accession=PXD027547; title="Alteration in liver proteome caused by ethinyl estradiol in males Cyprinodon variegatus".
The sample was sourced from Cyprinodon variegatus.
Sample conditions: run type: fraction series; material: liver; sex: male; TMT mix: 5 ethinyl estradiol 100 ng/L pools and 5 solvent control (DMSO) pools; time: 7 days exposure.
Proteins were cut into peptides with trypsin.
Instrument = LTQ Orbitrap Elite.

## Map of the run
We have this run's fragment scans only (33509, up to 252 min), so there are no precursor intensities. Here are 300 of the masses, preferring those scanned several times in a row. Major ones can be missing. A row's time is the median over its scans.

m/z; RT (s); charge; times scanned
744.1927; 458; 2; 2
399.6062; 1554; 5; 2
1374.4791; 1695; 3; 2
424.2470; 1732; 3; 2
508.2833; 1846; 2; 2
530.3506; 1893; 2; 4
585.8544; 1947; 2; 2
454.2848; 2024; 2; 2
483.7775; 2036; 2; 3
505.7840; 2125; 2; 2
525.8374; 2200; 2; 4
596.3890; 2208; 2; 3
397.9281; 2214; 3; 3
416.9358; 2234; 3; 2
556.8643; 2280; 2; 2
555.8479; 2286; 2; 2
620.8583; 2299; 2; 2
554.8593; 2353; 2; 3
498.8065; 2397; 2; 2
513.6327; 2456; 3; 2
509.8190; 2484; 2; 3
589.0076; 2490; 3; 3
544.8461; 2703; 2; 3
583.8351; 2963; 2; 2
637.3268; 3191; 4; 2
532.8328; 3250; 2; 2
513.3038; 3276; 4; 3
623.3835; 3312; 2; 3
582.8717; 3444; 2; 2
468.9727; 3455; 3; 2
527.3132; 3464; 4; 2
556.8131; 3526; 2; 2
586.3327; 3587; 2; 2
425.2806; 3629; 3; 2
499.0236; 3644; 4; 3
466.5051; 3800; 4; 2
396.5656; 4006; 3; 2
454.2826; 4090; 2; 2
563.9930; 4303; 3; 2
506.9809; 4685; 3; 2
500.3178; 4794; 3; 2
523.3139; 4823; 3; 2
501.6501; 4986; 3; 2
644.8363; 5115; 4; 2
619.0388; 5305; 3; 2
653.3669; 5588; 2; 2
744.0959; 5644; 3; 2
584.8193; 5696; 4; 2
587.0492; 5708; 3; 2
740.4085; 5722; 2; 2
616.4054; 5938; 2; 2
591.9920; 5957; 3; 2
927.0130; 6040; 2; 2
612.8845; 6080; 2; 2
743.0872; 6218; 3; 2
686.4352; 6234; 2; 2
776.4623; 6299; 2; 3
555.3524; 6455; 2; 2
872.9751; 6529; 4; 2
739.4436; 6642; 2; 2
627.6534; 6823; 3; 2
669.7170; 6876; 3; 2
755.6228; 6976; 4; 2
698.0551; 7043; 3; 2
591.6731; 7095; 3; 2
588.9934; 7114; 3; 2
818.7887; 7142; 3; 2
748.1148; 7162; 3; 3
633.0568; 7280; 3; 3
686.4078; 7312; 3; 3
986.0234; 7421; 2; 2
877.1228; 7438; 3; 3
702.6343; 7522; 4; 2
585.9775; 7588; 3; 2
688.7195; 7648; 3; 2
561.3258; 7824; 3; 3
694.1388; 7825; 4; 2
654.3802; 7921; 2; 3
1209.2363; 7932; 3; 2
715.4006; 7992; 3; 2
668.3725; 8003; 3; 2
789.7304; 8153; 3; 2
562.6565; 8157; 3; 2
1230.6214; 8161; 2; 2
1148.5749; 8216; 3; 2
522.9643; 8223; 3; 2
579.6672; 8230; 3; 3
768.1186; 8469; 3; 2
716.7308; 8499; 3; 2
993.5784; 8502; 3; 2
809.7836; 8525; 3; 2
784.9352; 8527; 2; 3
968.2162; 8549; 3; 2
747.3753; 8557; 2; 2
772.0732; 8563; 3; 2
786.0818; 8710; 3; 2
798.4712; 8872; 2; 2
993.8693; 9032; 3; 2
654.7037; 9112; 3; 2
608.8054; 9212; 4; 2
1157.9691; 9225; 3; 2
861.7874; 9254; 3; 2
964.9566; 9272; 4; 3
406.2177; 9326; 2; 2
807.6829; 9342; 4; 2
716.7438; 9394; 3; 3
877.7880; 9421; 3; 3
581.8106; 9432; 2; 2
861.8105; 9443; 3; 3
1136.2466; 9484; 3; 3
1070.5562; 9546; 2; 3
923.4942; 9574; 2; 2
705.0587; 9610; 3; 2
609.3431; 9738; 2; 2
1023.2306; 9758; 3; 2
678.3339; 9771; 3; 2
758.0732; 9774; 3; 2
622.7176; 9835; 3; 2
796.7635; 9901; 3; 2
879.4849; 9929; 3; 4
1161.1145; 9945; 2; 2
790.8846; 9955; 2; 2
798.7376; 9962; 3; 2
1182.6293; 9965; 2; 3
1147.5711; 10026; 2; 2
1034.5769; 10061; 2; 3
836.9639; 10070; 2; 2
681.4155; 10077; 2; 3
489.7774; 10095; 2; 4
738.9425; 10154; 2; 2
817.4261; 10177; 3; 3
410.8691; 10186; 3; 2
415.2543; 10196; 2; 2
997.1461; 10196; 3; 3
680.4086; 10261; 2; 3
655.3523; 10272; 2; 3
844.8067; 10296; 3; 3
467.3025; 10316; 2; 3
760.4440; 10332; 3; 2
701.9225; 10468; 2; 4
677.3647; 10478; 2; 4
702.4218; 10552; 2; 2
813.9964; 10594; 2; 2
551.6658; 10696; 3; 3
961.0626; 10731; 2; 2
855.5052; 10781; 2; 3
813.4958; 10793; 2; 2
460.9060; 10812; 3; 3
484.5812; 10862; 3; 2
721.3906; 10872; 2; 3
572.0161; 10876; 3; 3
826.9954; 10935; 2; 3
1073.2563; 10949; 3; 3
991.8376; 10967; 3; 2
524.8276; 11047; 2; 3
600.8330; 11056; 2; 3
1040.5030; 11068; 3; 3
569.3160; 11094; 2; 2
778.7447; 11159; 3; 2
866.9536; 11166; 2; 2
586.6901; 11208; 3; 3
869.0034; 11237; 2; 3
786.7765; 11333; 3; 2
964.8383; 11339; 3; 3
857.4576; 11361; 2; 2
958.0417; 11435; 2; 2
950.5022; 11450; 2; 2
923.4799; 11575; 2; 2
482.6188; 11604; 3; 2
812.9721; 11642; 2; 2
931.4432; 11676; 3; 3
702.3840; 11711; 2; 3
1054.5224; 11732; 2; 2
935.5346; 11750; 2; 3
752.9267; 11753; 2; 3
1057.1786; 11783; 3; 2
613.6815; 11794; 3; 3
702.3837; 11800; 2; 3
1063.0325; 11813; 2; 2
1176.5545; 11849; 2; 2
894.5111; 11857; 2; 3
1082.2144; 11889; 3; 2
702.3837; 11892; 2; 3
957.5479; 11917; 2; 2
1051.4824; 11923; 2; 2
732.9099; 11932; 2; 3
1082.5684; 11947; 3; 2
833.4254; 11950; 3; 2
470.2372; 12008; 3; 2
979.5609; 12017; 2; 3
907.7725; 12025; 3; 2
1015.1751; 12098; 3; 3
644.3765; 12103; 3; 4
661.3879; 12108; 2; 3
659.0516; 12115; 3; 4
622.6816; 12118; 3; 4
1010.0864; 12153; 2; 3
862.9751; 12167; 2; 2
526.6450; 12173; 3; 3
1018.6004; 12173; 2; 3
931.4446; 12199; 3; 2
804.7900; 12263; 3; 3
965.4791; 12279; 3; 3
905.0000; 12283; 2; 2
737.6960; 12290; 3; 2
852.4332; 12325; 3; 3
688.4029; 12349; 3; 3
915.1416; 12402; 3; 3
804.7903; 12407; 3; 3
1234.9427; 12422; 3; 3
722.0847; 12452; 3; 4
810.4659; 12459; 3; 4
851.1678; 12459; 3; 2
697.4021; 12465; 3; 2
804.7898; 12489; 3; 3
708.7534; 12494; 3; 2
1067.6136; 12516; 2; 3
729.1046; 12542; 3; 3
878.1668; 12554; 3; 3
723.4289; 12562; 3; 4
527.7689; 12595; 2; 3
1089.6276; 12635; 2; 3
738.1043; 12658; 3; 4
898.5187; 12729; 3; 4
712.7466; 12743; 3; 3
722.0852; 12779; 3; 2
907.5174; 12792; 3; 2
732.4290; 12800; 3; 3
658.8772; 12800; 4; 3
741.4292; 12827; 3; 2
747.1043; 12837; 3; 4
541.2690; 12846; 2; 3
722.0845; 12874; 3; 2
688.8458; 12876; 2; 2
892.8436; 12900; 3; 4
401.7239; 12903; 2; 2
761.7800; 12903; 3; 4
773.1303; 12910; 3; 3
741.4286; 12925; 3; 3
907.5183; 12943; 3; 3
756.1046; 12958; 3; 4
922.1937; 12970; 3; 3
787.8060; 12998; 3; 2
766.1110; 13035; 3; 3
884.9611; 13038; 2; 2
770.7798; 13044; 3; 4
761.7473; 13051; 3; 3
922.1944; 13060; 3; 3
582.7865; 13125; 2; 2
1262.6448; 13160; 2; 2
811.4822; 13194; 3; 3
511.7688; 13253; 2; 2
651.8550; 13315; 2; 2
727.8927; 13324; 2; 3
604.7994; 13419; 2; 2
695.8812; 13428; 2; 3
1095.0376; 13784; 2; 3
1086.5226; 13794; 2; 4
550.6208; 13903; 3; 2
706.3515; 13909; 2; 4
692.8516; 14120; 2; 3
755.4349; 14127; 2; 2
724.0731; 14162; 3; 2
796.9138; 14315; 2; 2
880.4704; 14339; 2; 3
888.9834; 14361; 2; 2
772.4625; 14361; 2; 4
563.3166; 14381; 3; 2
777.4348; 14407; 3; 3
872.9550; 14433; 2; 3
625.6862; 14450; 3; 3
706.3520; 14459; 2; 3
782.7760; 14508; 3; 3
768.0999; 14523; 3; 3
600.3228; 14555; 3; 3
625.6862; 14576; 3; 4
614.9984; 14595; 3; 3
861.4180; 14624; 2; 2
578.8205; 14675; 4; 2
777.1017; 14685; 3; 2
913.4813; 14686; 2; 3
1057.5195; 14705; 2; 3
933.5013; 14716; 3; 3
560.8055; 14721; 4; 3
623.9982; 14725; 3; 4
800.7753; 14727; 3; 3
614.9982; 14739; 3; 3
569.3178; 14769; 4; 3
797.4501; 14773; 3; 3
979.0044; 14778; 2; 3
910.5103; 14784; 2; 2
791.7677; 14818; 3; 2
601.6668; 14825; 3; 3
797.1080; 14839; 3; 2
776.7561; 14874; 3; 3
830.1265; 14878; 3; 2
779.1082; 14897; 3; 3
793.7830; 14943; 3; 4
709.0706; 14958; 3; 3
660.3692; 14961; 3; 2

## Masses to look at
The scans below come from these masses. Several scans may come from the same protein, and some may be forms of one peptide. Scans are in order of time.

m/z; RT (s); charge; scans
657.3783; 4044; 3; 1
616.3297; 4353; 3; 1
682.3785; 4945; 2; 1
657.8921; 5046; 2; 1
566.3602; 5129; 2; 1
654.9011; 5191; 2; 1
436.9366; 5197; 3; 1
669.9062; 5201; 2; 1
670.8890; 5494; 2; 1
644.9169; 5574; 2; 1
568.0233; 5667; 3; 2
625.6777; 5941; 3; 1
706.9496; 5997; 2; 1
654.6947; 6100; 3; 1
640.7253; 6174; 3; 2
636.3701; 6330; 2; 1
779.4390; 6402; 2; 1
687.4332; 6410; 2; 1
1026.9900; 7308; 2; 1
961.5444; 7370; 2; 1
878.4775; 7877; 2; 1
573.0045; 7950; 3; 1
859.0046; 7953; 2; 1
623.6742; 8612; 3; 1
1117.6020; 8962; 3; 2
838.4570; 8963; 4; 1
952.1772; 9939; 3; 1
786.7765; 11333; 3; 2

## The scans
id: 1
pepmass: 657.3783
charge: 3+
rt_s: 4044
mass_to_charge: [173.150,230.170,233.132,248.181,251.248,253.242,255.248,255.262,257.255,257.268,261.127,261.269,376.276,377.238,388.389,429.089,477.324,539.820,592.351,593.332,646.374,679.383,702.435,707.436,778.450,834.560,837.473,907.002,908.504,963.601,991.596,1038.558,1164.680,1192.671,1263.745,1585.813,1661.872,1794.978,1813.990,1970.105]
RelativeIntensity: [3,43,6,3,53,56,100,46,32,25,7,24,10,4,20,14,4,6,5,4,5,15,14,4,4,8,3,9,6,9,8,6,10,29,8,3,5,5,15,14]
Sequences that fit:
- [+229.1629]-FK[+229.1629]QESNVSSEK[+229.1629], 0.90
Protein: Pinin (A0A3Q2CB64)
Interpreted peaks: tag ion = 230.17 | y1+ = 376.28 | b1+ = 377.24 | b5++ = 539.82 | y3+ = 592.35 | b7++ = 646.37 | y4+ = 679.38 | y5+ = 778.45 | a3+ = 834.56 | a4+ = 963.60 | b4+ = 991.60 | a6+ = 1164.68 | b6+ = 1192.67 | p+ = 1970.11

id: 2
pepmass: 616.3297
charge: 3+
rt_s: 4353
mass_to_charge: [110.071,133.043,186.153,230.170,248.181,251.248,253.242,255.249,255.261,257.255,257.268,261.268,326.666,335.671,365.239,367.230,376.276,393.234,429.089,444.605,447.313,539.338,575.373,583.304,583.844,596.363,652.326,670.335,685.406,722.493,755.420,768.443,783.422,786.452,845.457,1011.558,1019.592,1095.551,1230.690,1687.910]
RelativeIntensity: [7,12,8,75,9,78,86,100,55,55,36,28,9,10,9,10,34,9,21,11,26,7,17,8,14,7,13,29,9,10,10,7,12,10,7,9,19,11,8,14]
Sequences that fit:
- [+229.1629]-HSESLC[+57.0215]TDLQAK[+229.1629], 0.99
Protein: Coiled-coil-helix-coiled-coil-helix domain containing 6b (A0A3Q2CJY7)
Interpreted peaks: H immonium = 110.07 | C(cam) immonium = 133.04 | tag ion = 230.17 | b4-H2O++ = 326.67 | b4++ = 335.67 | b1+ = 367.23 | y1+ = 376.28 | y2+ = 447.31 | y3+ = 575.37 | b3+ = 583.30 | b4-H2O+ = 652.33 | b4+ = 670.34 | b5+ = 783.42 | y5-NH3+ = 786.45

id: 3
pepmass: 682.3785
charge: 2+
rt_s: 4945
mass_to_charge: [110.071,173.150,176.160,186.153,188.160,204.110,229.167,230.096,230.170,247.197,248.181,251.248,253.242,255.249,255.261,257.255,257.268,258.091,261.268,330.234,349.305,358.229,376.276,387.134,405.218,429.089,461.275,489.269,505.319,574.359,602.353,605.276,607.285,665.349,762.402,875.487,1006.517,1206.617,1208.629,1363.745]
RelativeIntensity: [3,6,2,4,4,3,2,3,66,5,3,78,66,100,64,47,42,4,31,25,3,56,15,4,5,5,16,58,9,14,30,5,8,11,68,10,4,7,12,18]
Sequences that fit:
- [+229.1629]-QMLPC[+57.0215]EK[+229.1629], 0.99
Protein: N-acetylneuraminate-9-phosphate synthase (A0A3Q2EFL1)
Interpreted peaks: tag ion = 230.17 | a1+ = 330.23 | b1+ = 358.23 | y1+ = 376.28 | PC[+57.0215]E internal = 387.13 | a2+ = 461.28 | b2+ = 489.27 | y2+ = 505.32 | a3+ = 574.36 | b3+ = 602.35 | y3+ = 665.35 | y4+ = 762.40 | y5+ = 875.49 | p+ = 1363.75

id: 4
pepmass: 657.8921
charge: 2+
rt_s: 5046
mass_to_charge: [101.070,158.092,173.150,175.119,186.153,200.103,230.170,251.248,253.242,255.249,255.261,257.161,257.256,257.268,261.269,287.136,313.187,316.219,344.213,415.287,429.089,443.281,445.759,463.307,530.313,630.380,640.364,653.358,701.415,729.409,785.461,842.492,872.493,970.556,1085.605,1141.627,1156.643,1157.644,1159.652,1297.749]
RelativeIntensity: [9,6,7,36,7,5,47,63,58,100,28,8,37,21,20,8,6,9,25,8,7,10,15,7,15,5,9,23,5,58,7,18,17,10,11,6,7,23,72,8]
Sequences that fit:
- [+229.1629]-NVSQAIQAVR, 0.99
Protein: Alpha-aminoadipic semialdehyde synthase, mitochondrial (A0A3Q2FFP1)
Interpreted peaks: Q immonium = 101.07 | y1-NH3+ = 158.09 | y1+ = 175.12 | tag ion = 230.17 | y2-NH3+ = 257.16 | SQA internal = 287.14 | QAI internal = 313.19 | a1+ = 316.22 | b1+ = 344.21 | a2+ = 415.29 | b2+ = 443.28 | b3+ = 530.31 | b4-H2O+ = 640.36 | a5+ = 701.42 | b5+ = 729.41 | y7+ = 785.46 | b6+ = 842.49 | y8+ = 872.49 | b7+ = 970.56

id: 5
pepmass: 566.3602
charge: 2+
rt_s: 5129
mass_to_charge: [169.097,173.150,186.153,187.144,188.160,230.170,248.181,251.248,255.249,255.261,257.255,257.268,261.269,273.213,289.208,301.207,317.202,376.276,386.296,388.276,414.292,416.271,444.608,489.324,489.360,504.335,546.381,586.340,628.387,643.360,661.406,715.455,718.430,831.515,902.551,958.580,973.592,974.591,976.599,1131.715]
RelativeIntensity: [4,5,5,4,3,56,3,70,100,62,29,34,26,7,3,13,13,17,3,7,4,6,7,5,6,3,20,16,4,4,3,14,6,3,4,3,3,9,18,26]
Sequences that fit:
- [+229.1629]-ALGN[+0.9840]GIK[+229.1629], 0.99
Protein: N-acetylneuraminate-9-phosphate synthase (A0A3Q2EFL1)
Interpreted peaks: tag ion = 230.17 | a1+ = 273.21 | b1+ = 301.21 | y1+ = 376.28 | a2+ = 386.30 | b2+ = 414.29 | y2+ = 489.36 | y3+ = 546.38 | b4+ = 586.34 | b5+ = 643.36 | y4+ = 661.41 | y5+ = 718.43 | y6+ = 831.52 | p+ = 1131.72

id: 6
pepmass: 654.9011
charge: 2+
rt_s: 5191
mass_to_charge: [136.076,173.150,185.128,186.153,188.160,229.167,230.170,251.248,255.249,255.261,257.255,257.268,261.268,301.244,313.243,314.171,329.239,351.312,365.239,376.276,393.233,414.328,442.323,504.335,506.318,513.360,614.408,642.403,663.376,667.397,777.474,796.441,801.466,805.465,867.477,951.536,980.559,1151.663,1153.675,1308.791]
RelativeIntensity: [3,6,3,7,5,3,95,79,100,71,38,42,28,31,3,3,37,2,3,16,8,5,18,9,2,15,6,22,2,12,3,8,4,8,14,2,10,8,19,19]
Sequences that fit:
- [+229.1629]-VIAEYQK[+229.1629], 0.99
Protein: N-acetylneuraminate-9-phosphate synthase (A0A3Q2EFL1)
Interpreted peaks: Y immonium = 136.08 | tag ion = 230.17 | a1+ = 301.24 | IAE internal = 314.17 | b1+ = 329.24 | y1+ = 376.28 | a2+ = 414.33 | b2+ = 442.32 | y2+ = 504.34 | b3+ = 513.36 | a4+ = 614.41 | b4+ = 642.40 | y3+ = 667.40 | a5+ = 777.47 | y4+ = 796.44 | b5+ = 805.47 | y5+ = 867.48 | y6+ = 980.56 | p+ = 1308.79

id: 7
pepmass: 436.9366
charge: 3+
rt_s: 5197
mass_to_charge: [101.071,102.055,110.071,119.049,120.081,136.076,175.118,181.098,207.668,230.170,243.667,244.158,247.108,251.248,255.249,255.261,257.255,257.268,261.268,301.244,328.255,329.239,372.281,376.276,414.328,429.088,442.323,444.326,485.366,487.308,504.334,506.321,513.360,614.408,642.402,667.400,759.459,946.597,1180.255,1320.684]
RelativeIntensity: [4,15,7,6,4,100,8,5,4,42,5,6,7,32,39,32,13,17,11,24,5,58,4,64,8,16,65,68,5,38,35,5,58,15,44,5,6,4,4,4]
The same neutral mass as scan 6, in a different charge state and at about the same time. Recurring here: that scan's b1+, b2+, b3+, b4+, y1+, y2+ and y3+.
Sequences that fit:
- [+229.1629]-VIAEYQK[+229.1629], 0.98
Protein: N-acetylneuraminate-9-phosphate synthase (A0A3Q2EFL1)
Interpreted peaks: Q immonium = 101.07 | E immonium = 102.06 | Y immonium = 136.08 | tag ion = 230.17 | y2-NH3++ = 244.16 | a1+ = 301.24 | b1+ = 329.24 | y1+ = 376.28 | a2+ = 414.33 | b2+ = 442.32 | a3+ = 485.37 | y2-NH3+ = 487.31 | y2+ = 504.33 | b3+ = 513.36 | a4+ = 614.41 | b4+ = 642.40 | y3+ = 667.40

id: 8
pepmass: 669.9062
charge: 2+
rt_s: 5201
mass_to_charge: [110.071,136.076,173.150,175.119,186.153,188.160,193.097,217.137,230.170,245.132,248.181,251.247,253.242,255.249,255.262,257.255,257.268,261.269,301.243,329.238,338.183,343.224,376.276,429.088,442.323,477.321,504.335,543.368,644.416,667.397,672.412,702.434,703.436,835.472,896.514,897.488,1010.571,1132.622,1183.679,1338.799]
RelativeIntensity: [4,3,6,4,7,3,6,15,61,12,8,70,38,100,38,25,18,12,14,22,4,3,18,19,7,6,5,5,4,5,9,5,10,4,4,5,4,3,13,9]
Sequences that fit:
- [+229.1629]-VITEYQK[+229.1629], 0.99
Protein: a variant or close relative of N-acetylneuraminate-9-phosphate synthase (A0A3Q2EFL1)
Interpreted peaks: Y immonium = 136.08 | tag ion = 230.17 | a1+ = 301.24 | b1+ = 329.24 | y1+ = 376.28 | b2+ = 442.32 | y2+ = 504.34 | b3+ = 543.37 | a4+ = 644.42 | y3+ = 667.40 | b4+ = 672.41 | b5+ = 835.47 | y5+ = 897.49 | y6+ = 1010.57 | p+ = 1338.80

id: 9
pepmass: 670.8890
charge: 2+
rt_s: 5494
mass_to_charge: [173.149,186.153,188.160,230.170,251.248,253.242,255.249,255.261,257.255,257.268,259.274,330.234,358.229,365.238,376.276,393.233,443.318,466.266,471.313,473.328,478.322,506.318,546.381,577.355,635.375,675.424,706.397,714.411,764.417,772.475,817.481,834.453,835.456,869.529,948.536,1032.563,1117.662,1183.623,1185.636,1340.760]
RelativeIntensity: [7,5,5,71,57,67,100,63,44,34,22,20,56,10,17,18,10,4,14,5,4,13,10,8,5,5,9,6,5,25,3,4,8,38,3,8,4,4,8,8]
Sequences that fit:
- [+229.1629]-YLAEQMK[+229.1629], 0.90
Protein: Glutamate decarboxylase like 1 (A0A3Q2D713)
Interpreted peaks: tag ion = 230.17 | a1+ = 365.24 | y1+ = 376.28 | b1+ = 393.23 | a2+ = 478.32 | b2+ = 506.32 | b3+ = 577.36 | y3+ = 635.38 | b4+ = 706.40 | y4+ = 764.42 | b5+ = 834.45 | y5+ = 835.46 | y6+ = 948.54 | p+ = 1340.76
Looks chimeric with: [+229.1629]-QIPPEGLK[+229.1629] (2+, m/z 670.42): b2+ = 471.31 | y3+ = 546.38 | y4+ = 675.42 | y5+ = 772.48 | y6+ = 869.53

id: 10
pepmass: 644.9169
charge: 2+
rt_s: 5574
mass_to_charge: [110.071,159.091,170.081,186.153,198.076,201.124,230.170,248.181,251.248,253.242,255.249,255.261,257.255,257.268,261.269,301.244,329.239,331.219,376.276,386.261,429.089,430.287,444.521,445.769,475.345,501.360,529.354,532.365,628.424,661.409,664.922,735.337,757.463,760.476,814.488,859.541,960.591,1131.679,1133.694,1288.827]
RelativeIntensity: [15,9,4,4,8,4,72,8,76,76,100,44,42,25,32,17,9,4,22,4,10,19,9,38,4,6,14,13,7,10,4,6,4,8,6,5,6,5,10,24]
Sequences that fit:
- [+229.1629]-VTVVEGVK[+229.1629], 0.99
Protein: Coiled-coil-helix-coiled-coil-helix domain containing 6b (A0A3Q2CJY7)
Interpreted peaks: tag ion = 230.17 | a1+ = 301.24 | b1+ = 329.24 | y1+ = 376.28 | b2+ = 430.29 | y2+ = 475.35 | a3+ = 501.36 | b3+ = 529.35 | y3+ = 532.37 | b4+ = 628.42 | y4+ = 661.41 | b5+ = 757.46 | y5+ = 760.48 | b6+ = 814.49 | y6+ = 859.54 | y7+ = 960.59 | p+ = 1288.83

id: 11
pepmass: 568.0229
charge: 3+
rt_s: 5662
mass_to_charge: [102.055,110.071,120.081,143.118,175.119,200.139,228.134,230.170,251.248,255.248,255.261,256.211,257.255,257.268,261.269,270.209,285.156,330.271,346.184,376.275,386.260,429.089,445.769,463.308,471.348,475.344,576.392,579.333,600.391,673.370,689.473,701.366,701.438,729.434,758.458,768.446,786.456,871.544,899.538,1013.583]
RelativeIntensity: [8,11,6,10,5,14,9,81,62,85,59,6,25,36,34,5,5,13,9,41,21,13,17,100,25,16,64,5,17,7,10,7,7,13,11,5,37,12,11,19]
Sequences that fit:
- LK[+229.1629]EEGLNIISK[+229.1629], 0.99
Protein: Alpha-aminoadipic semialdehyde synthase, mitochondrial (A0A3Q2FFP1)
Interpreted peaks: E immonium = 102.06 | tag ion = 230.17 | GLN internal = 285.16 | y1+ = 376.28 | y2+ = 463.31 | b2+ = 471.35 | y3+ = 576.39 | b3+ = 600.39 | K[+229.1629]EEG internal = 673.37 | y4+ = 689.47 | a4+ = 701.44 | b4+ = 729.43 | a5+ = 758.46 | b5-H2O+ = 768.45 | b5+ = 786.46 | a6+ = 871.54 | b6+ = 899.54 | b7+ = 1013.58

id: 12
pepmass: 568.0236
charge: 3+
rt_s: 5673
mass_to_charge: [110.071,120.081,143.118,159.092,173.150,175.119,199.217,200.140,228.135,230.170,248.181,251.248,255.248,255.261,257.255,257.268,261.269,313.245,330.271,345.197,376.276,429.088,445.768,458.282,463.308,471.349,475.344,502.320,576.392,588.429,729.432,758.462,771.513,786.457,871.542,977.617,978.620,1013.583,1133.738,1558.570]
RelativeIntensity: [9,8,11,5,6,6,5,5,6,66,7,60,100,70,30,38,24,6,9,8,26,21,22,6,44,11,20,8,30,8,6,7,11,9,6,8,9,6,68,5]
Same precursor as scan 11 and at about the same time. The peaks in common include that scan's b2+, b4+, b5+, b7+, y1+, y2+ and y3+.
Sequences that fit:
- LK[+229.1629]EEGLNIISK[+229.1629], 0.99
Protein: Alpha-aminoadipic semialdehyde synthase, mitochondrial (A0A3Q2FFP1)
Interpreted peaks: tag ion = 230.17 | y1+ = 376.28 | y2+ = 463.31 | b2+ = 471.35 | y3+ = 576.39 | b4+ = 729.43 | a5+ = 758.46 | b5+ = 786.46 | b7+ = 1013.58

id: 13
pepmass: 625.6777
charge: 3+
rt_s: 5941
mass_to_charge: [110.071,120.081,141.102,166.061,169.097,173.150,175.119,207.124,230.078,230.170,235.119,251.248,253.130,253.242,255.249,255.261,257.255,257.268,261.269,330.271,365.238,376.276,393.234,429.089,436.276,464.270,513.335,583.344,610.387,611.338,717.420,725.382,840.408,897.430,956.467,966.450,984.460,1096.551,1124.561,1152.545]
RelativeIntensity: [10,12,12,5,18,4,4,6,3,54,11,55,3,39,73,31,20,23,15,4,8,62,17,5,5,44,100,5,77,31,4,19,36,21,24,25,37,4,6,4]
Sequences that fit:
- [+229.1629]-YAFNDGSPALPHK[+229.1629], 0.99
Protein: Alpha-aminoadipic semialdehyde synthase, mitochondrial (A0A3Q2FFP1)
Interpreted peaks: H immonium = 110.07 | F immonium = 120.08 | PA-CO internal = 141.10 | PA internal = 169.10 | PH-CO internal = 207.12 | ND internal = 230.08 | tag ion = 230.17 | PH internal = 235.12 | a1+ = 365.24 | y1+ = 376.28 | b1+ = 393.23 | a2+ = 436.28 | b2+ = 464.27 | y2+ = 513.34 | a3+ = 583.34 | y3+ = 610.39 | b3+ = 611.34 | b4+ = 725.38 | b5+ = 840.41 | b6+ = 897.43 | a7+ = 956.47 | b7-H2O+ = 966.45 | b7+ = 984.46 | a9+ = 1124.56 | b9+ = 1152.55

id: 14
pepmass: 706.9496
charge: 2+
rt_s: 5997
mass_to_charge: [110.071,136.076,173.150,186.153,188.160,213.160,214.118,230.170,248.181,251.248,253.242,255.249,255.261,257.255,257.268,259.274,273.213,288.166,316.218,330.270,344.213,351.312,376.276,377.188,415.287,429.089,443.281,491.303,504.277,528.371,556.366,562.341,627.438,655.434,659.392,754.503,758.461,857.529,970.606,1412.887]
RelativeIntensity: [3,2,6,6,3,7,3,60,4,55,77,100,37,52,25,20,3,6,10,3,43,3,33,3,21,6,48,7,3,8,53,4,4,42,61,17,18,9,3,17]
Sequences that fit:
- [+229.1629]-NVIVVPADK[+229.1629], 0.99
Protein: Glutamate decarboxylase like 1 (A0A3Q2D713)
Interpreted peaks: VI internal = 213.16 | tag ion = 230.17 | a1+ = 316.22 | b1+ = 344.21 | y1+ = 376.28 | a2+ = 415.29 | b2+ = 443.28 | y2+ = 491.30 | a3+ = 528.37 | b3+ = 556.37 | y3+ = 562.34 | a4+ = 627.44 | b4+ = 655.43 | y4+ = 659.39 | b5+ = 754.50 | y5+ = 758.46 | y6+ = 857.53 | y7+ = 970.61 | p+ = 1412.89

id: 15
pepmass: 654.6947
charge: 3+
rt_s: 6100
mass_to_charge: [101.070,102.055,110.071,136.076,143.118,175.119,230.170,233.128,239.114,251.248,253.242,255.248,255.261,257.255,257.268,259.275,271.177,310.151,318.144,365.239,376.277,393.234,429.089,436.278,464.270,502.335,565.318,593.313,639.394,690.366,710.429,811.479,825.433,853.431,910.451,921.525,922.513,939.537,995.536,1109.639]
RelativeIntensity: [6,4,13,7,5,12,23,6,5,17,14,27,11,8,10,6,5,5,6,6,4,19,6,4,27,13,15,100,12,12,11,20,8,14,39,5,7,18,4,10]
Sequences that fit:
- [+229.1629]-YAEPYGIQTAHTLIR, 0.99
Protein: Alpha-aminoadipic semialdehyde synthase, mitochondrial (A0A3Q2FFP1)
Interpreted peaks: Q immonium = 101.07 | E immonium = 102.06 | H immonium = 110.07 | Y immonium = 136.08 | y1+ = 175.12 | tag ion = 230.17 | HT internal = 239.11 | y2-NH3+ = 271.18 | TAH internal = 310.15 | PYG internal = 318.14 | a1+ = 365.24 | b1+ = 393.23 | a2+ = 436.28 | b2+ = 464.27 | y4+ = 502.34 | a3+ = 565.32 | b3+ = 593.31 | y5+ = 639.39 | b4+ = 690.37 | y6+ = 710.43 | y7+ = 811.48 | a5+ = 825.43 | b5+ = 853.43 | b6+ = 910.45 | y8-H2O+ = 921.53 | y8-NH3+ = 922.51 | y8+ = 939.54 | y10+ = 1109.64

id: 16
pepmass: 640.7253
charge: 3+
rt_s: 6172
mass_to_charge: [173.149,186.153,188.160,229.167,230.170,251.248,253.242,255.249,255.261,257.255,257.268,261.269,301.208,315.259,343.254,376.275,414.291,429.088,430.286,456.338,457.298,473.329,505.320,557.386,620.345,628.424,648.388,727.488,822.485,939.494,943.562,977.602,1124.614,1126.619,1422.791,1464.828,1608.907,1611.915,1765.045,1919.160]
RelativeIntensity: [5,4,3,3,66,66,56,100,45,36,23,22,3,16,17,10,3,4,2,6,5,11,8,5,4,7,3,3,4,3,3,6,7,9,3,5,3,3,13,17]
Sequences that fit:
- [+229.1629]-ILTAVTDK[+229.1629]DEK[+229.1629], 0.90
Protein: Bleomycin hydrolase (A0A3Q2FWR5)
Interpreted peaks: tag ion = 230.17 | a1+ = 315.26 | b1+ = 343.25 | y1+ = 376.28 | b2+ = 456.34 | y2+ = 505.32 | b3+ = 557.39 | y3+ = 620.35 | b4+ = 628.42 | b5+ = 727.49 | b7+ = 943.56 | y4+ = 977.60 | y9+ = 1464.83

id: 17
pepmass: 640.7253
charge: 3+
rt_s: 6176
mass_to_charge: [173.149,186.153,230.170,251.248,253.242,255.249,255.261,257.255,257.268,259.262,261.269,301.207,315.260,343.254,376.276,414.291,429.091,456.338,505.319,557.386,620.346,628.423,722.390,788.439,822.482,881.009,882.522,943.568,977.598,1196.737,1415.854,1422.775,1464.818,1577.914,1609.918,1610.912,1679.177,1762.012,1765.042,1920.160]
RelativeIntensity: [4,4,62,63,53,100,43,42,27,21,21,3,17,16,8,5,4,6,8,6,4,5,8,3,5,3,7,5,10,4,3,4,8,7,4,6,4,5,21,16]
Same precursor as scan 16 and at about the same time. Shared peaks include that scan's b2+, b3+, b4+, b7+, y1+, y2+, y3+ and y4+.
Sequences that fit:
- [+229.1629]-ILTAVTDK[+229.1629]DEK[+229.1629], 0.99
Protein: Bleomycin hydrolase (A0A3Q2FWR5)
Interpreted peaks: tag ion = 230.17 | a1+ = 315.26 | b1+ = 343.25 | y1+ = 376.28 | b2+ = 456.34 | y2+ = 505.32 | b3+ = 557.39 | y3+ = 620.35 | b4+ = 628.42 | b7+ = 943.57 | y4+ = 977.60 | b9+ = 1415.85 | y10+ = 1577.91 | p+ = 1920.16

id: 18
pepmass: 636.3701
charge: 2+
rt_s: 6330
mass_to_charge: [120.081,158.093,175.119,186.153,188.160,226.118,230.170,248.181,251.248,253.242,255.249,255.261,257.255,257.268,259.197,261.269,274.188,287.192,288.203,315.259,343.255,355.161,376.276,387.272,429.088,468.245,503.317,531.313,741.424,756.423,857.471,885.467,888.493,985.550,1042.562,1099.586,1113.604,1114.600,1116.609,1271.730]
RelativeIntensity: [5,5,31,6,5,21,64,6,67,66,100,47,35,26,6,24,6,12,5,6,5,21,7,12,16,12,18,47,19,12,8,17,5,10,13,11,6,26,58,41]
Sequences that fit:
- [+229.1629]-GPFPQELVR, 0.99
Protein: Cadherin 2 (A0A3Q2DI73)
Interpreted peaks: F immonium = 120.08 | y1-NH3+ = 158.09 | y1+ = 175.12 | tag ion = 230.17 | a1+ = 259.20 | y2+ = 274.19 | b1+ = 287.19 | PQE internal = 355.16 | y3+ = 387.27 | PQEL internal = 468.25 | a3+ = 503.32 | b3+ = 531.31 | y6+ = 741.42 | b5+ = 756.42 | a6+ = 857.47 | b6+ = 885.47 | y7+ = 888.49 | y8+ = 985.55 | p+ = 1271.73

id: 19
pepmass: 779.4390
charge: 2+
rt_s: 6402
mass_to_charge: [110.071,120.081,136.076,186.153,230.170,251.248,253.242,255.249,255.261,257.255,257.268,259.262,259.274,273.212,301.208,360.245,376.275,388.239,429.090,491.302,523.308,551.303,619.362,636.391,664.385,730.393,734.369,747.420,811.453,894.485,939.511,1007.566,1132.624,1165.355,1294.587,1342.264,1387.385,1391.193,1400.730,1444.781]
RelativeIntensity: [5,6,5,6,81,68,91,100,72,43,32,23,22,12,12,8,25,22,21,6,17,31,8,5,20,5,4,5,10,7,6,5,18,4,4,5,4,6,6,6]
Sequences that fit:
- [+229.1629]-ASYLFQQDK[+229.1629], 0.99
Protein: Glutamate decarboxylase like 1 (A0A3Q2D713)
Interpreted peaks: F immonium = 120.08 | Y immonium = 136.08 | tag ion = 230.17 | a1+ = 273.21 | b1+ = 301.21 | a2+ = 360.25 | y1+ = 376.28 | b2+ = 388.24 | y2+ = 491.30 | a3+ = 523.31 | b3+ = 551.30 | y3+ = 619.36 | a4+ = 636.39 | b4+ = 664.39 | y4-NH3+ = 730.39 | y4+ = 747.42 | b5+ = 811.45 | y5+ = 894.49 | b6+ = 939.51 | y6+ = 1007.57

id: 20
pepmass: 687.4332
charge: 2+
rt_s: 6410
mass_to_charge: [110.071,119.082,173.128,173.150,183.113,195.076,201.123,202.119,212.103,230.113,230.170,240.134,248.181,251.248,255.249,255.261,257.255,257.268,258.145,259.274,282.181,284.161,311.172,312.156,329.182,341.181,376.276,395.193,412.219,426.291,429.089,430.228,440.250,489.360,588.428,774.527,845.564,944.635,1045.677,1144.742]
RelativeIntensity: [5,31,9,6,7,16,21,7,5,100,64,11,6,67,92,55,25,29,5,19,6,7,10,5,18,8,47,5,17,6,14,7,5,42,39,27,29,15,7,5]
Sequences that fit:
- TQVTVASVVLK[+229.1629], 0.99
Protein: Alpha-aminoadipic semialdehyde synthase, mitochondrial (A0A3Q2FFP1)
Interpreted peaks: VT-CO internal = 173.13 | VT-H2O internal = 183.11 | VT internal = 201.12 | a2+ = 202.12 | b2-H2O+ = 212.10 | b2+ = 230.11 | tag ion = 230.17 | VAS-H2O internal = 240.13 | VAS internal = 258.15 | b3-H2O+ = 311.17 | b3-NH3+ = 312.16 | b3+ = 329.18 | y1+ = 376.28 | b4-H2O+ = 412.22 | b4+ = 430.23 | y2+ = 489.36 | y3+ = 588.43 | y5+ = 774.53 | y6+ = 845.56 | y7+ = 944.64 | y8+ = 1045.68 | y9+ = 1144.74

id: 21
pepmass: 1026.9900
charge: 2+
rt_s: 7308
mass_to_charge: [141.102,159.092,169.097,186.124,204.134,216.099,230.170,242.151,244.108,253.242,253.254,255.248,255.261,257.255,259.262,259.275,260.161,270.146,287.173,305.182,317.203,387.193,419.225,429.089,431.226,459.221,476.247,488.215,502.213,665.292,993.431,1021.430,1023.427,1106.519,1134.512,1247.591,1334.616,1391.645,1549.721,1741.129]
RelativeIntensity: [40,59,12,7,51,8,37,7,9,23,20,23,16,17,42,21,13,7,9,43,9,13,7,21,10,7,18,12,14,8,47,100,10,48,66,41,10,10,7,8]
Sequences that fit: unassigned

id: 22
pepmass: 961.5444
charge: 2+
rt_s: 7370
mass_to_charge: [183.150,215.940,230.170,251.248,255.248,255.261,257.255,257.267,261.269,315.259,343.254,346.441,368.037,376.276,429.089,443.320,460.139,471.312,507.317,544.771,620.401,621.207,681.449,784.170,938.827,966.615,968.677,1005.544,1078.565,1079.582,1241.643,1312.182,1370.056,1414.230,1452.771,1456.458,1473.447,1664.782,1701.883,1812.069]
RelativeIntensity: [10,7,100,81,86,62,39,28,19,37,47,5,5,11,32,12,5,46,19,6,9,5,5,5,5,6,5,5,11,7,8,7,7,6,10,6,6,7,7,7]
Sequences that fit:
- [+229.1629]-IQPIYGGTNEIMK[+229.1629], 0.99
Protein: Long-chain specific acyl-CoA dehydrogenase, mitochondrial (A0A3Q2FTE3)
Interpreted peaks: tag ion = 230.17 | a1+ = 315.26 | b1+ = 343.25 | y1+ = 376.28 | a2+ = 443.32 | b2+ = 471.31 | y2+ = 507.32 | y3+ = 620.40 | b4+ = 681.45 | y9+ = 1241.64

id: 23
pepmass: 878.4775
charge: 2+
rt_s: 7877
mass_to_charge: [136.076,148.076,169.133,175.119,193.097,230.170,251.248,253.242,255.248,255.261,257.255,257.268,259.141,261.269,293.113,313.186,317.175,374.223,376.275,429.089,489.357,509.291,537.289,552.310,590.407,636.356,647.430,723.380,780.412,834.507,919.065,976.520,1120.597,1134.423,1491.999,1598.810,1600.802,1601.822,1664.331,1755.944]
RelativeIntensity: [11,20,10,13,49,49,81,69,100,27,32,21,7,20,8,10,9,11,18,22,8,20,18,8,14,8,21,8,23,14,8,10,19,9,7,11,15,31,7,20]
Sequences that fit:
- [+229.1629]-SGYVSGPVVEYLTR, 0.99
Protein: Alpha-aminoadipic semialdehyde synthase, mitochondrial (A0A3Q2FFP1)
Interpreted peaks: Y immonium = 136.08 | y1+ = 175.12 | tag ion = 230.17 | y2-NH3+ = 259.14 | b2+ = 374.22 | a3+ = 509.29 | b3+ = 537.29 | y4+ = 552.31 | b4+ = 636.36 | b5+ = 723.38 | b6+ = 780.41 | b8+ = 976.52 | y10+ = 1120.60 | p+ = 1755.94

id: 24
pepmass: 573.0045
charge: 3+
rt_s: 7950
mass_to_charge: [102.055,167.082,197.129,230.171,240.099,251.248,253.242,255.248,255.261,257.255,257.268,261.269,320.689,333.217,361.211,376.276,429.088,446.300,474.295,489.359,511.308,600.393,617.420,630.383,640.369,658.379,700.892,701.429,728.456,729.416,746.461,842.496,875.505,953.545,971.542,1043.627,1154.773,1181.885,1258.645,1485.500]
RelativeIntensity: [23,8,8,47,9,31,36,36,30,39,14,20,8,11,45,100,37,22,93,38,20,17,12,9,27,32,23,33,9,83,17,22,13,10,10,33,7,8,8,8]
Sequences that fit:
- [+229.1629]-MIPSALEEQIK[+229.1629], 0.99
Protein: Glutamate decarboxylase like 1 (A0A3Q2D713)
Interpreted peaks: E immonium = 102.06 | tag ion = 230.17 | a1+ = 333.22 | b1+ = 361.21 | y1+ = 376.28 | a2+ = 446.30 | b2+ = 474.30 | y2+ = 489.36 | y3-NH3+ = 600.39 | y3+ = 617.42 | a4+ = 630.38 | b4-H2O+ = 640.37 | b4+ = 658.38 | y4-H2O+ = 728.46 | b5+ = 729.42 | y4+ = 746.46 | b6+ = 842.50 | y5+ = 875.51 | b7+ = 971.54

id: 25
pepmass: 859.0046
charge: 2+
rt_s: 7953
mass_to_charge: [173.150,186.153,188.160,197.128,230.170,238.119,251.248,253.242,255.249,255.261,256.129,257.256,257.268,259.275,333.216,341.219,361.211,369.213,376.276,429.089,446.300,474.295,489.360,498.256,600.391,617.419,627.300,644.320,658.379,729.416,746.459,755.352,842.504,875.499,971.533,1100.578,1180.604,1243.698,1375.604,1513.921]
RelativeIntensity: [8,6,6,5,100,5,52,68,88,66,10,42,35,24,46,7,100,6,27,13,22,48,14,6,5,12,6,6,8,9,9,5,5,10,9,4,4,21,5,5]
The same neutral mass as scan 24, in a different charge state and at about the same time. Shared peaks include that scan's b4+, b5+, b6+, y1+, y2+, y3+, y4+ and y5+.
Sequences that fit:
- [+229.1629]-MIPSALEEQIK[+229.1629], 0.99
Protein: Glutamate decarboxylase like 1 (A0A3Q2D713)
Interpreted peaks: tag ion = 230.17 | PSA-H2O internal = 238.12 | PSA internal = 256.13 | a1+ = 333.22 | b1+ = 361.21 | IPSA internal = 369.21 | y1+ = 376.28 | a2+ = 446.30 | b2+ = 474.30 | y2+ = 489.36 | PSALE internal = 498.26 | y3-NH3+ = 600.39 | y3+ = 617.42 | PSALEE internal = 627.30 | b4+ = 658.38 | b5+ = 729.42 | y4+ = 746.46 | b6+ = 842.50 | y5+ = 875.50 | b8+ = 1100.58 | y9+ = 1243.70

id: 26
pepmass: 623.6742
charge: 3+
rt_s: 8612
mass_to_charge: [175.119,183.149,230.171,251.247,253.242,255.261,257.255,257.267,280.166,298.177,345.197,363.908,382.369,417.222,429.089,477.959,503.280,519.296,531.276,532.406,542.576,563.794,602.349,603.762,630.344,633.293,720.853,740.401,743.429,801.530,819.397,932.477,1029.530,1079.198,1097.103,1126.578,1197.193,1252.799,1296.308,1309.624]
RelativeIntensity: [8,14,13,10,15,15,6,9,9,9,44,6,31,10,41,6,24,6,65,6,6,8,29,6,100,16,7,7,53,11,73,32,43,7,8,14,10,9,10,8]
Sequences that fit:
- [+229.1629]-DWVIPPISVSENQR, 0.99
Protein: Cadherin-1 (A0A3Q2CGG9)
Interpreted peaks: y1+ = 175.12 | tag ion = 230.17 | PIS-H2O internal = 280.17 | PIS internal = 298.18 | b1+ = 345.20 | y3+ = 417.22 | a2+ = 503.28 | b2+ = 531.28 | y10++ = 563.79 | a3+ = 602.35 | b3+ = 630.34 | y5+ = 633.29 | b4+ = 743.43 | y7+ = 819.40 | y8+ = 932.48 | y9+ = 1029.53 | y10+ = 1126.58

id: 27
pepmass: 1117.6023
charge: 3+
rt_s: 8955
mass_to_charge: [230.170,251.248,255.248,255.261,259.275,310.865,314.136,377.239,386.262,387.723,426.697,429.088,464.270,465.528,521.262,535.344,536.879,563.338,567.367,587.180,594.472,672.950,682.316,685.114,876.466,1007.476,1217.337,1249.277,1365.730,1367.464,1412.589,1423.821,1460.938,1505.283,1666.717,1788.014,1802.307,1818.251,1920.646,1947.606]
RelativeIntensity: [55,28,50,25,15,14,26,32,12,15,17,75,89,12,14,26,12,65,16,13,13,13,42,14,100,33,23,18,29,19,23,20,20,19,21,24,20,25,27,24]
Sequences that fit:
- [+229.1629]-FSVPTDPTTNEGLVTVVK[+229.1629]PIDYETNR, 0.60
Protein: Cadherin 2 (A0A3Q2DI73), if the peptide is right
Interpreted peaks: tag ion = 230.17 | PTD internal = 314.14 | b1+ = 377.24 | b2+ = 464.27 | a3+ = 535.34 | b3+ = 563.34 | y5+ = 682.32 | b6+ = 876.47 | y8+ = 1007.48

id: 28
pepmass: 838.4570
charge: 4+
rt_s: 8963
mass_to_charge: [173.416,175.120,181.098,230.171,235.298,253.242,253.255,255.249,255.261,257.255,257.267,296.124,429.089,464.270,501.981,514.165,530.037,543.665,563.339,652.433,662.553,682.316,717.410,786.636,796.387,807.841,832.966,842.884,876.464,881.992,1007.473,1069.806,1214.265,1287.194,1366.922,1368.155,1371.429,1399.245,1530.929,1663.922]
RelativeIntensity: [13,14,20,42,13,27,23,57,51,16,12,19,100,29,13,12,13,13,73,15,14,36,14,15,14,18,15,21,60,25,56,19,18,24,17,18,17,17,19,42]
Sequences that fit:
- [+229.1629]-FSVPTDPTTNEGLVTVVK[+229.1629]PIDYETNR, 0.90
Protein: Cadherin 2 (A0A3Q2DI73)
Interpreted peaks: y1+ = 175.12 | tag ion = 230.17 | b2+ = 464.27 | b3+ = 563.34 | y5+ = 682.32 | b6+ = 876.46 | y13++ = 881.99 | y8+ = 1007.47 | y12+ = 1663.92

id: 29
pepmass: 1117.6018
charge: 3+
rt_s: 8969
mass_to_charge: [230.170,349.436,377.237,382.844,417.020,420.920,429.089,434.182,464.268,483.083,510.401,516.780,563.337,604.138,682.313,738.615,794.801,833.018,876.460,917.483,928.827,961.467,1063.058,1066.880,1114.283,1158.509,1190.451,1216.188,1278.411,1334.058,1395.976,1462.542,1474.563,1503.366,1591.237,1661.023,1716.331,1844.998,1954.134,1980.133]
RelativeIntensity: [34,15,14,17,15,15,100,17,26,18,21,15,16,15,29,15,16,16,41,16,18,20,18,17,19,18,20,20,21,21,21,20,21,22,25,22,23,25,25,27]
Same neutral mass as scan 28, at another charge and at about the same time. Shared peaks include that scan's b2+, b3+, b6+ and y5+.
Sequences that fit:
- [+229.1629]-FSVPTDPTTNEGLVTVVK[+229.1629]PIDYETNR, 0.60
Protein: Cadherin 2 (A0A3Q2DI73), if the peptide is right
Interpreted peaks: tag ion = 230.17 | b1+ = 377.24 | b2+ = 464.27 | b3+ = 563.34 | y5+ = 682.31 | b6+ = 876.46

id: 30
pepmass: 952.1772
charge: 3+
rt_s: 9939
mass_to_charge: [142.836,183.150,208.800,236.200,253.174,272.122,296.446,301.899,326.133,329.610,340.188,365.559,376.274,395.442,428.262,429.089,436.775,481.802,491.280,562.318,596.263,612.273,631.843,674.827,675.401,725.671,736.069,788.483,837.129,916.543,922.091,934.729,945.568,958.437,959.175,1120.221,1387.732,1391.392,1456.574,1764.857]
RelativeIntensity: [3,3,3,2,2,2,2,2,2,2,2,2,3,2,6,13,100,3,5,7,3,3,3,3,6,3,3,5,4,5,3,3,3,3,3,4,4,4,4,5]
Sequences that fit:
- [+229.1629]-NFAILQC[+57.0215]TSAYPLEAEDVNLK[+229.1629], 0.85
Protein: N-acetylneuraminate-9-phosphate synthase (A0A3Q2EFL1)
Interpreted peaks: y1+ = 376.27 | b2+ = 491.28 | b3+ = 562.32 | b4+ = 675.40 | b5+ = 788.48 | b6+ = 916.54

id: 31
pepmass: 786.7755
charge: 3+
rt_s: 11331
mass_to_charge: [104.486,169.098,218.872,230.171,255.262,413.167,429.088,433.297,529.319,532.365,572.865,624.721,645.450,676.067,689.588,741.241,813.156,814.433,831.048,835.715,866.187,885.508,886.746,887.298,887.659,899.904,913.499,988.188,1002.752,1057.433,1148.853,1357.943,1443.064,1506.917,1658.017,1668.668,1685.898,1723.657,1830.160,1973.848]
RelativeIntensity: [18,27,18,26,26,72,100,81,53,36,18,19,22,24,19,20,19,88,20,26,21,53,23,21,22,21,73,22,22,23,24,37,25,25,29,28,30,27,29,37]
Sequences that fit:
- [+229.1629]-VAEPMGVPAEDIFQLVGK[+229.1629], 0.90
Protein: N-acetylneuraminate-9-phosphate synthase (A0A3Q2EFL1)
Interpreted peaks: tag ion = 230.17 | PAED internal = 413.17 | y2+ = 433.30 | b3+ = 529.32 | y3+ = 532.37 | y4+ = 645.45 | b6+ = 814.43 | a7+ = 885.51 | b7+ = 913.50

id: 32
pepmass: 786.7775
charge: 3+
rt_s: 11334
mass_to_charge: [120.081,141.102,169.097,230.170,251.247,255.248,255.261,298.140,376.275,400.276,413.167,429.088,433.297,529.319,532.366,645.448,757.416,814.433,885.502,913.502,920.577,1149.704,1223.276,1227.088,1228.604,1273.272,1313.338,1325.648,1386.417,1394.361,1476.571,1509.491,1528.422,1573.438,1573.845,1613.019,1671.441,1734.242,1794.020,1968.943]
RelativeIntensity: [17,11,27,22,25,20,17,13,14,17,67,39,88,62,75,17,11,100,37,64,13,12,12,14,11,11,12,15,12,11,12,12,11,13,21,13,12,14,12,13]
The same precursor as scan 31 and at about the same time. The peaks in common include that scan's b3+, b6+, b7+, y2+, y3+ and y4+.
Sequences that fit:
- [+229.1629]-VAEPMGVPAEDIFQLVGK[+229.1629], 0.99
Protein: N-acetylneuraminate-9-phosphate synthase (A0A3Q2EFL1)
Interpreted peaks: F immonium = 120.08 | PA-CO internal = 141.10 | PA internal = 169.10 | tag ion = 230.17 | AEP internal = 298.14 | y1+ = 376.28 | b2+ = 400.28 | PAED internal = 413.17 | y2+ = 433.30 | b3+ = 529.32 | y3+ = 532.37 | y4+ = 645.45 | b5+ = 757.42 | b6+ = 814.43 | a7+ = 885.50 | b7+ = 913.50 | y6+ = 920.58

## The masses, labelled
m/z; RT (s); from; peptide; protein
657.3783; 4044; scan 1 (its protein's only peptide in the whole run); [+229.1629]-FK[+229.1629]QESNVSSEK[+229.1629]; Pinin (A0A3Q2CB64) (rests on one peptide)
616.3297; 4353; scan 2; [+229.1629]-HSESLC[+57.0215]TDLQAK[+229.1629]; Coiled-coil-helix-coiled-coil-helix domain containing 6b (A0A3Q2CJY7)
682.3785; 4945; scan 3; [+229.1629]-QMLPC[+57.0215]EK[+229.1629]; N-acetylneuraminate-9-phosphate synthase (A0A3Q2EFL1)
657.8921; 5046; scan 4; [+229.1629]-NVSQAIQAVR; Alpha-aminoadipic semialdehyde synthase, mitochondrial (A0A3Q2FFP1)
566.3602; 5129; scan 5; [+229.1629]-ALGN[+0.9840]GIK[+229.1629]; N-acetylneuraminate-9-phosphate synthase (A0A3Q2EFL1)
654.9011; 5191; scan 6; [+229.1629]-VIAEYQK[+229.1629]; N-acetylneuraminate-9-phosphate synthase (A0A3Q2EFL1)
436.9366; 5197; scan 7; [+229.1629]-VIAEYQK[+229.1629]; N-acetylneuraminate-9-phosphate synthase (A0A3Q2EFL1)
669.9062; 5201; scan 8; [+229.1629]-VITEYQK[+229.1629]; a variant or close relative of N-acetylneuraminate-9-phosphate synthase (A0A3Q2EFL1)
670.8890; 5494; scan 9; [+229.1629]-YLAEQMK[+229.1629]; Glutamate decarboxylase like 1 (A0A3Q2D713)
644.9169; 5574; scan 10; [+229.1629]-VTVVEGVK[+229.1629]; Coiled-coil-helix-coiled-coil-helix domain containing 6b (A0A3Q2CJY7)
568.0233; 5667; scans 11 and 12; LK[+229.1629]EEGLNIISK[+229.1629]; Alpha-aminoadipic semialdehyde synthase, mitochondrial (A0A3Q2FFP1)
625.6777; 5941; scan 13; [+229.1629]-YAFNDGSPALPHK[+229.1629]; Alpha-aminoadipic semialdehyde synthase, mitochondrial (A0A3Q2FFP1)
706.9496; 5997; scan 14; [+229.1629]-NVIVVPADK[+229.1629]; Glutamate decarboxylase like 1 (A0A3Q2D713)
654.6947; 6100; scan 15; [+229.1629]-YAEPYGIQTAHTLIR; Alpha-aminoadipic semialdehyde synthase, mitochondrial (A0A3Q2FFP1)
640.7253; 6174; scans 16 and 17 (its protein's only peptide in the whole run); [+229.1629]-ILTAVTDK[+229.1629]DEK[+229.1629]; Bleomycin hydrolase (A0A3Q2FWR5) (rests on one peptide)
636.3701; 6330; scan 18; [+229.1629]-GPFPQELVR; Cadherin 2 (A0A3Q2DI73)
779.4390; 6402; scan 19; [+229.1629]-ASYLFQQDK[+229.1629]; Glutamate decarboxylase like 1 (A0A3Q2D713)
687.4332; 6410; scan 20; TQVTVASVVLK[+229.1629]; Alpha-aminoadipic semialdehyde synthase, mitochondrial (A0A3Q2FFP1)
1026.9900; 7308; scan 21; unknown; -
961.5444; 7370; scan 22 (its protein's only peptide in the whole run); [+229.1629]-IQPIYGGTNEIMK[+229.1629]; Long-chain specific acyl-CoA dehydrogenase, mitochondrial (A0A3Q2FTE3) (rests on one peptide)
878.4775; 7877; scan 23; [+229.1629]-SGYVSGPVVEYLTR; Alpha-aminoadipic semialdehyde synthase, mitochondrial (A0A3Q2FFP1)
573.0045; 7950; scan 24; [+229.1629]-MIPSALEEQIK[+229.1629]; Glutamate decarboxylase like 1 (A0A3Q2D713)
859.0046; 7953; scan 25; [+229.1629]-MIPSALEEQIK[+229.1629]; Glutamate decarboxylase like 1 (A0A3Q2D713)
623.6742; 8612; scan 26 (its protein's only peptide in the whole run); [+229.1629]-DWVIPPISVSENQR; Cadherin-1 (A0A3Q2CGG9) (rests on one peptide)
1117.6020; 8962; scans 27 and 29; [+229.1629]-FSVPTDPTTNEGLVTVVK[+229.1629]PIDYETNR (uncertain); Cadherin 2 (A0A3Q2DI73), if the peptide is right
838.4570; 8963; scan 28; [+229.1629]-FSVPTDPTTNEGLVTVVK[+229.1629]PIDYETNR; Cadherin 2 (A0A3Q2DI73)
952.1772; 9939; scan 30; [+229.1629]-NFAILQC[+57.0215]TSAYPLEAEDVNLK[+229.1629]; N-acetylneuraminate-9-phosphate synthase (A0A3Q2EFL1)
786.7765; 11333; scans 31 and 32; [+229.1629]-VAEPMGVPAEDIFQLVGK[+229.1629]; N-acetylneuraminate-9-phosphate synthase (A0A3Q2EFL1)

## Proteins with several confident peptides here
- Scans 2 and 10: 2 peptides of Coiled-coil-helix-coiled-coil-helix domain containing 6b (A0A3Q2CJY7). These scans cover residues 21-28 and 186-197 of its 235 residues.
- Scans 3, 5, 6, 7, 8, 30, 31 and 32: 6 peptides of N-acetylneuraminate-9-phosphate synthase (A0A3Q2EFL1) or of its close relatives.
- Scans 4, 11, 12, 13, 15, 20 and 23: 6 peptides of Alpha-aminoadipic semialdehyde synthase, mitochondrial (A0A3Q2FFP1). These scans cover residues 140-149, 286-298, 438-451, 455-465, 659-673 and 862-872 of its 877 residues.
- Scans 9, 14, 19, 24 and 25: 4 peptides of Glutamate decarboxylase like 1 (A0A3Q2D713). These scans cover residues 216-224, 228-238, 342-350 and 399-405 of its 502 residues.
- Scans 18 and 28: 2 peptides of Cadherin 2 (A0A3Q2DI73). These scans cover residues 434-442 and 691-716 of its 1167 residues. Scans 27 and 29 may belong here too.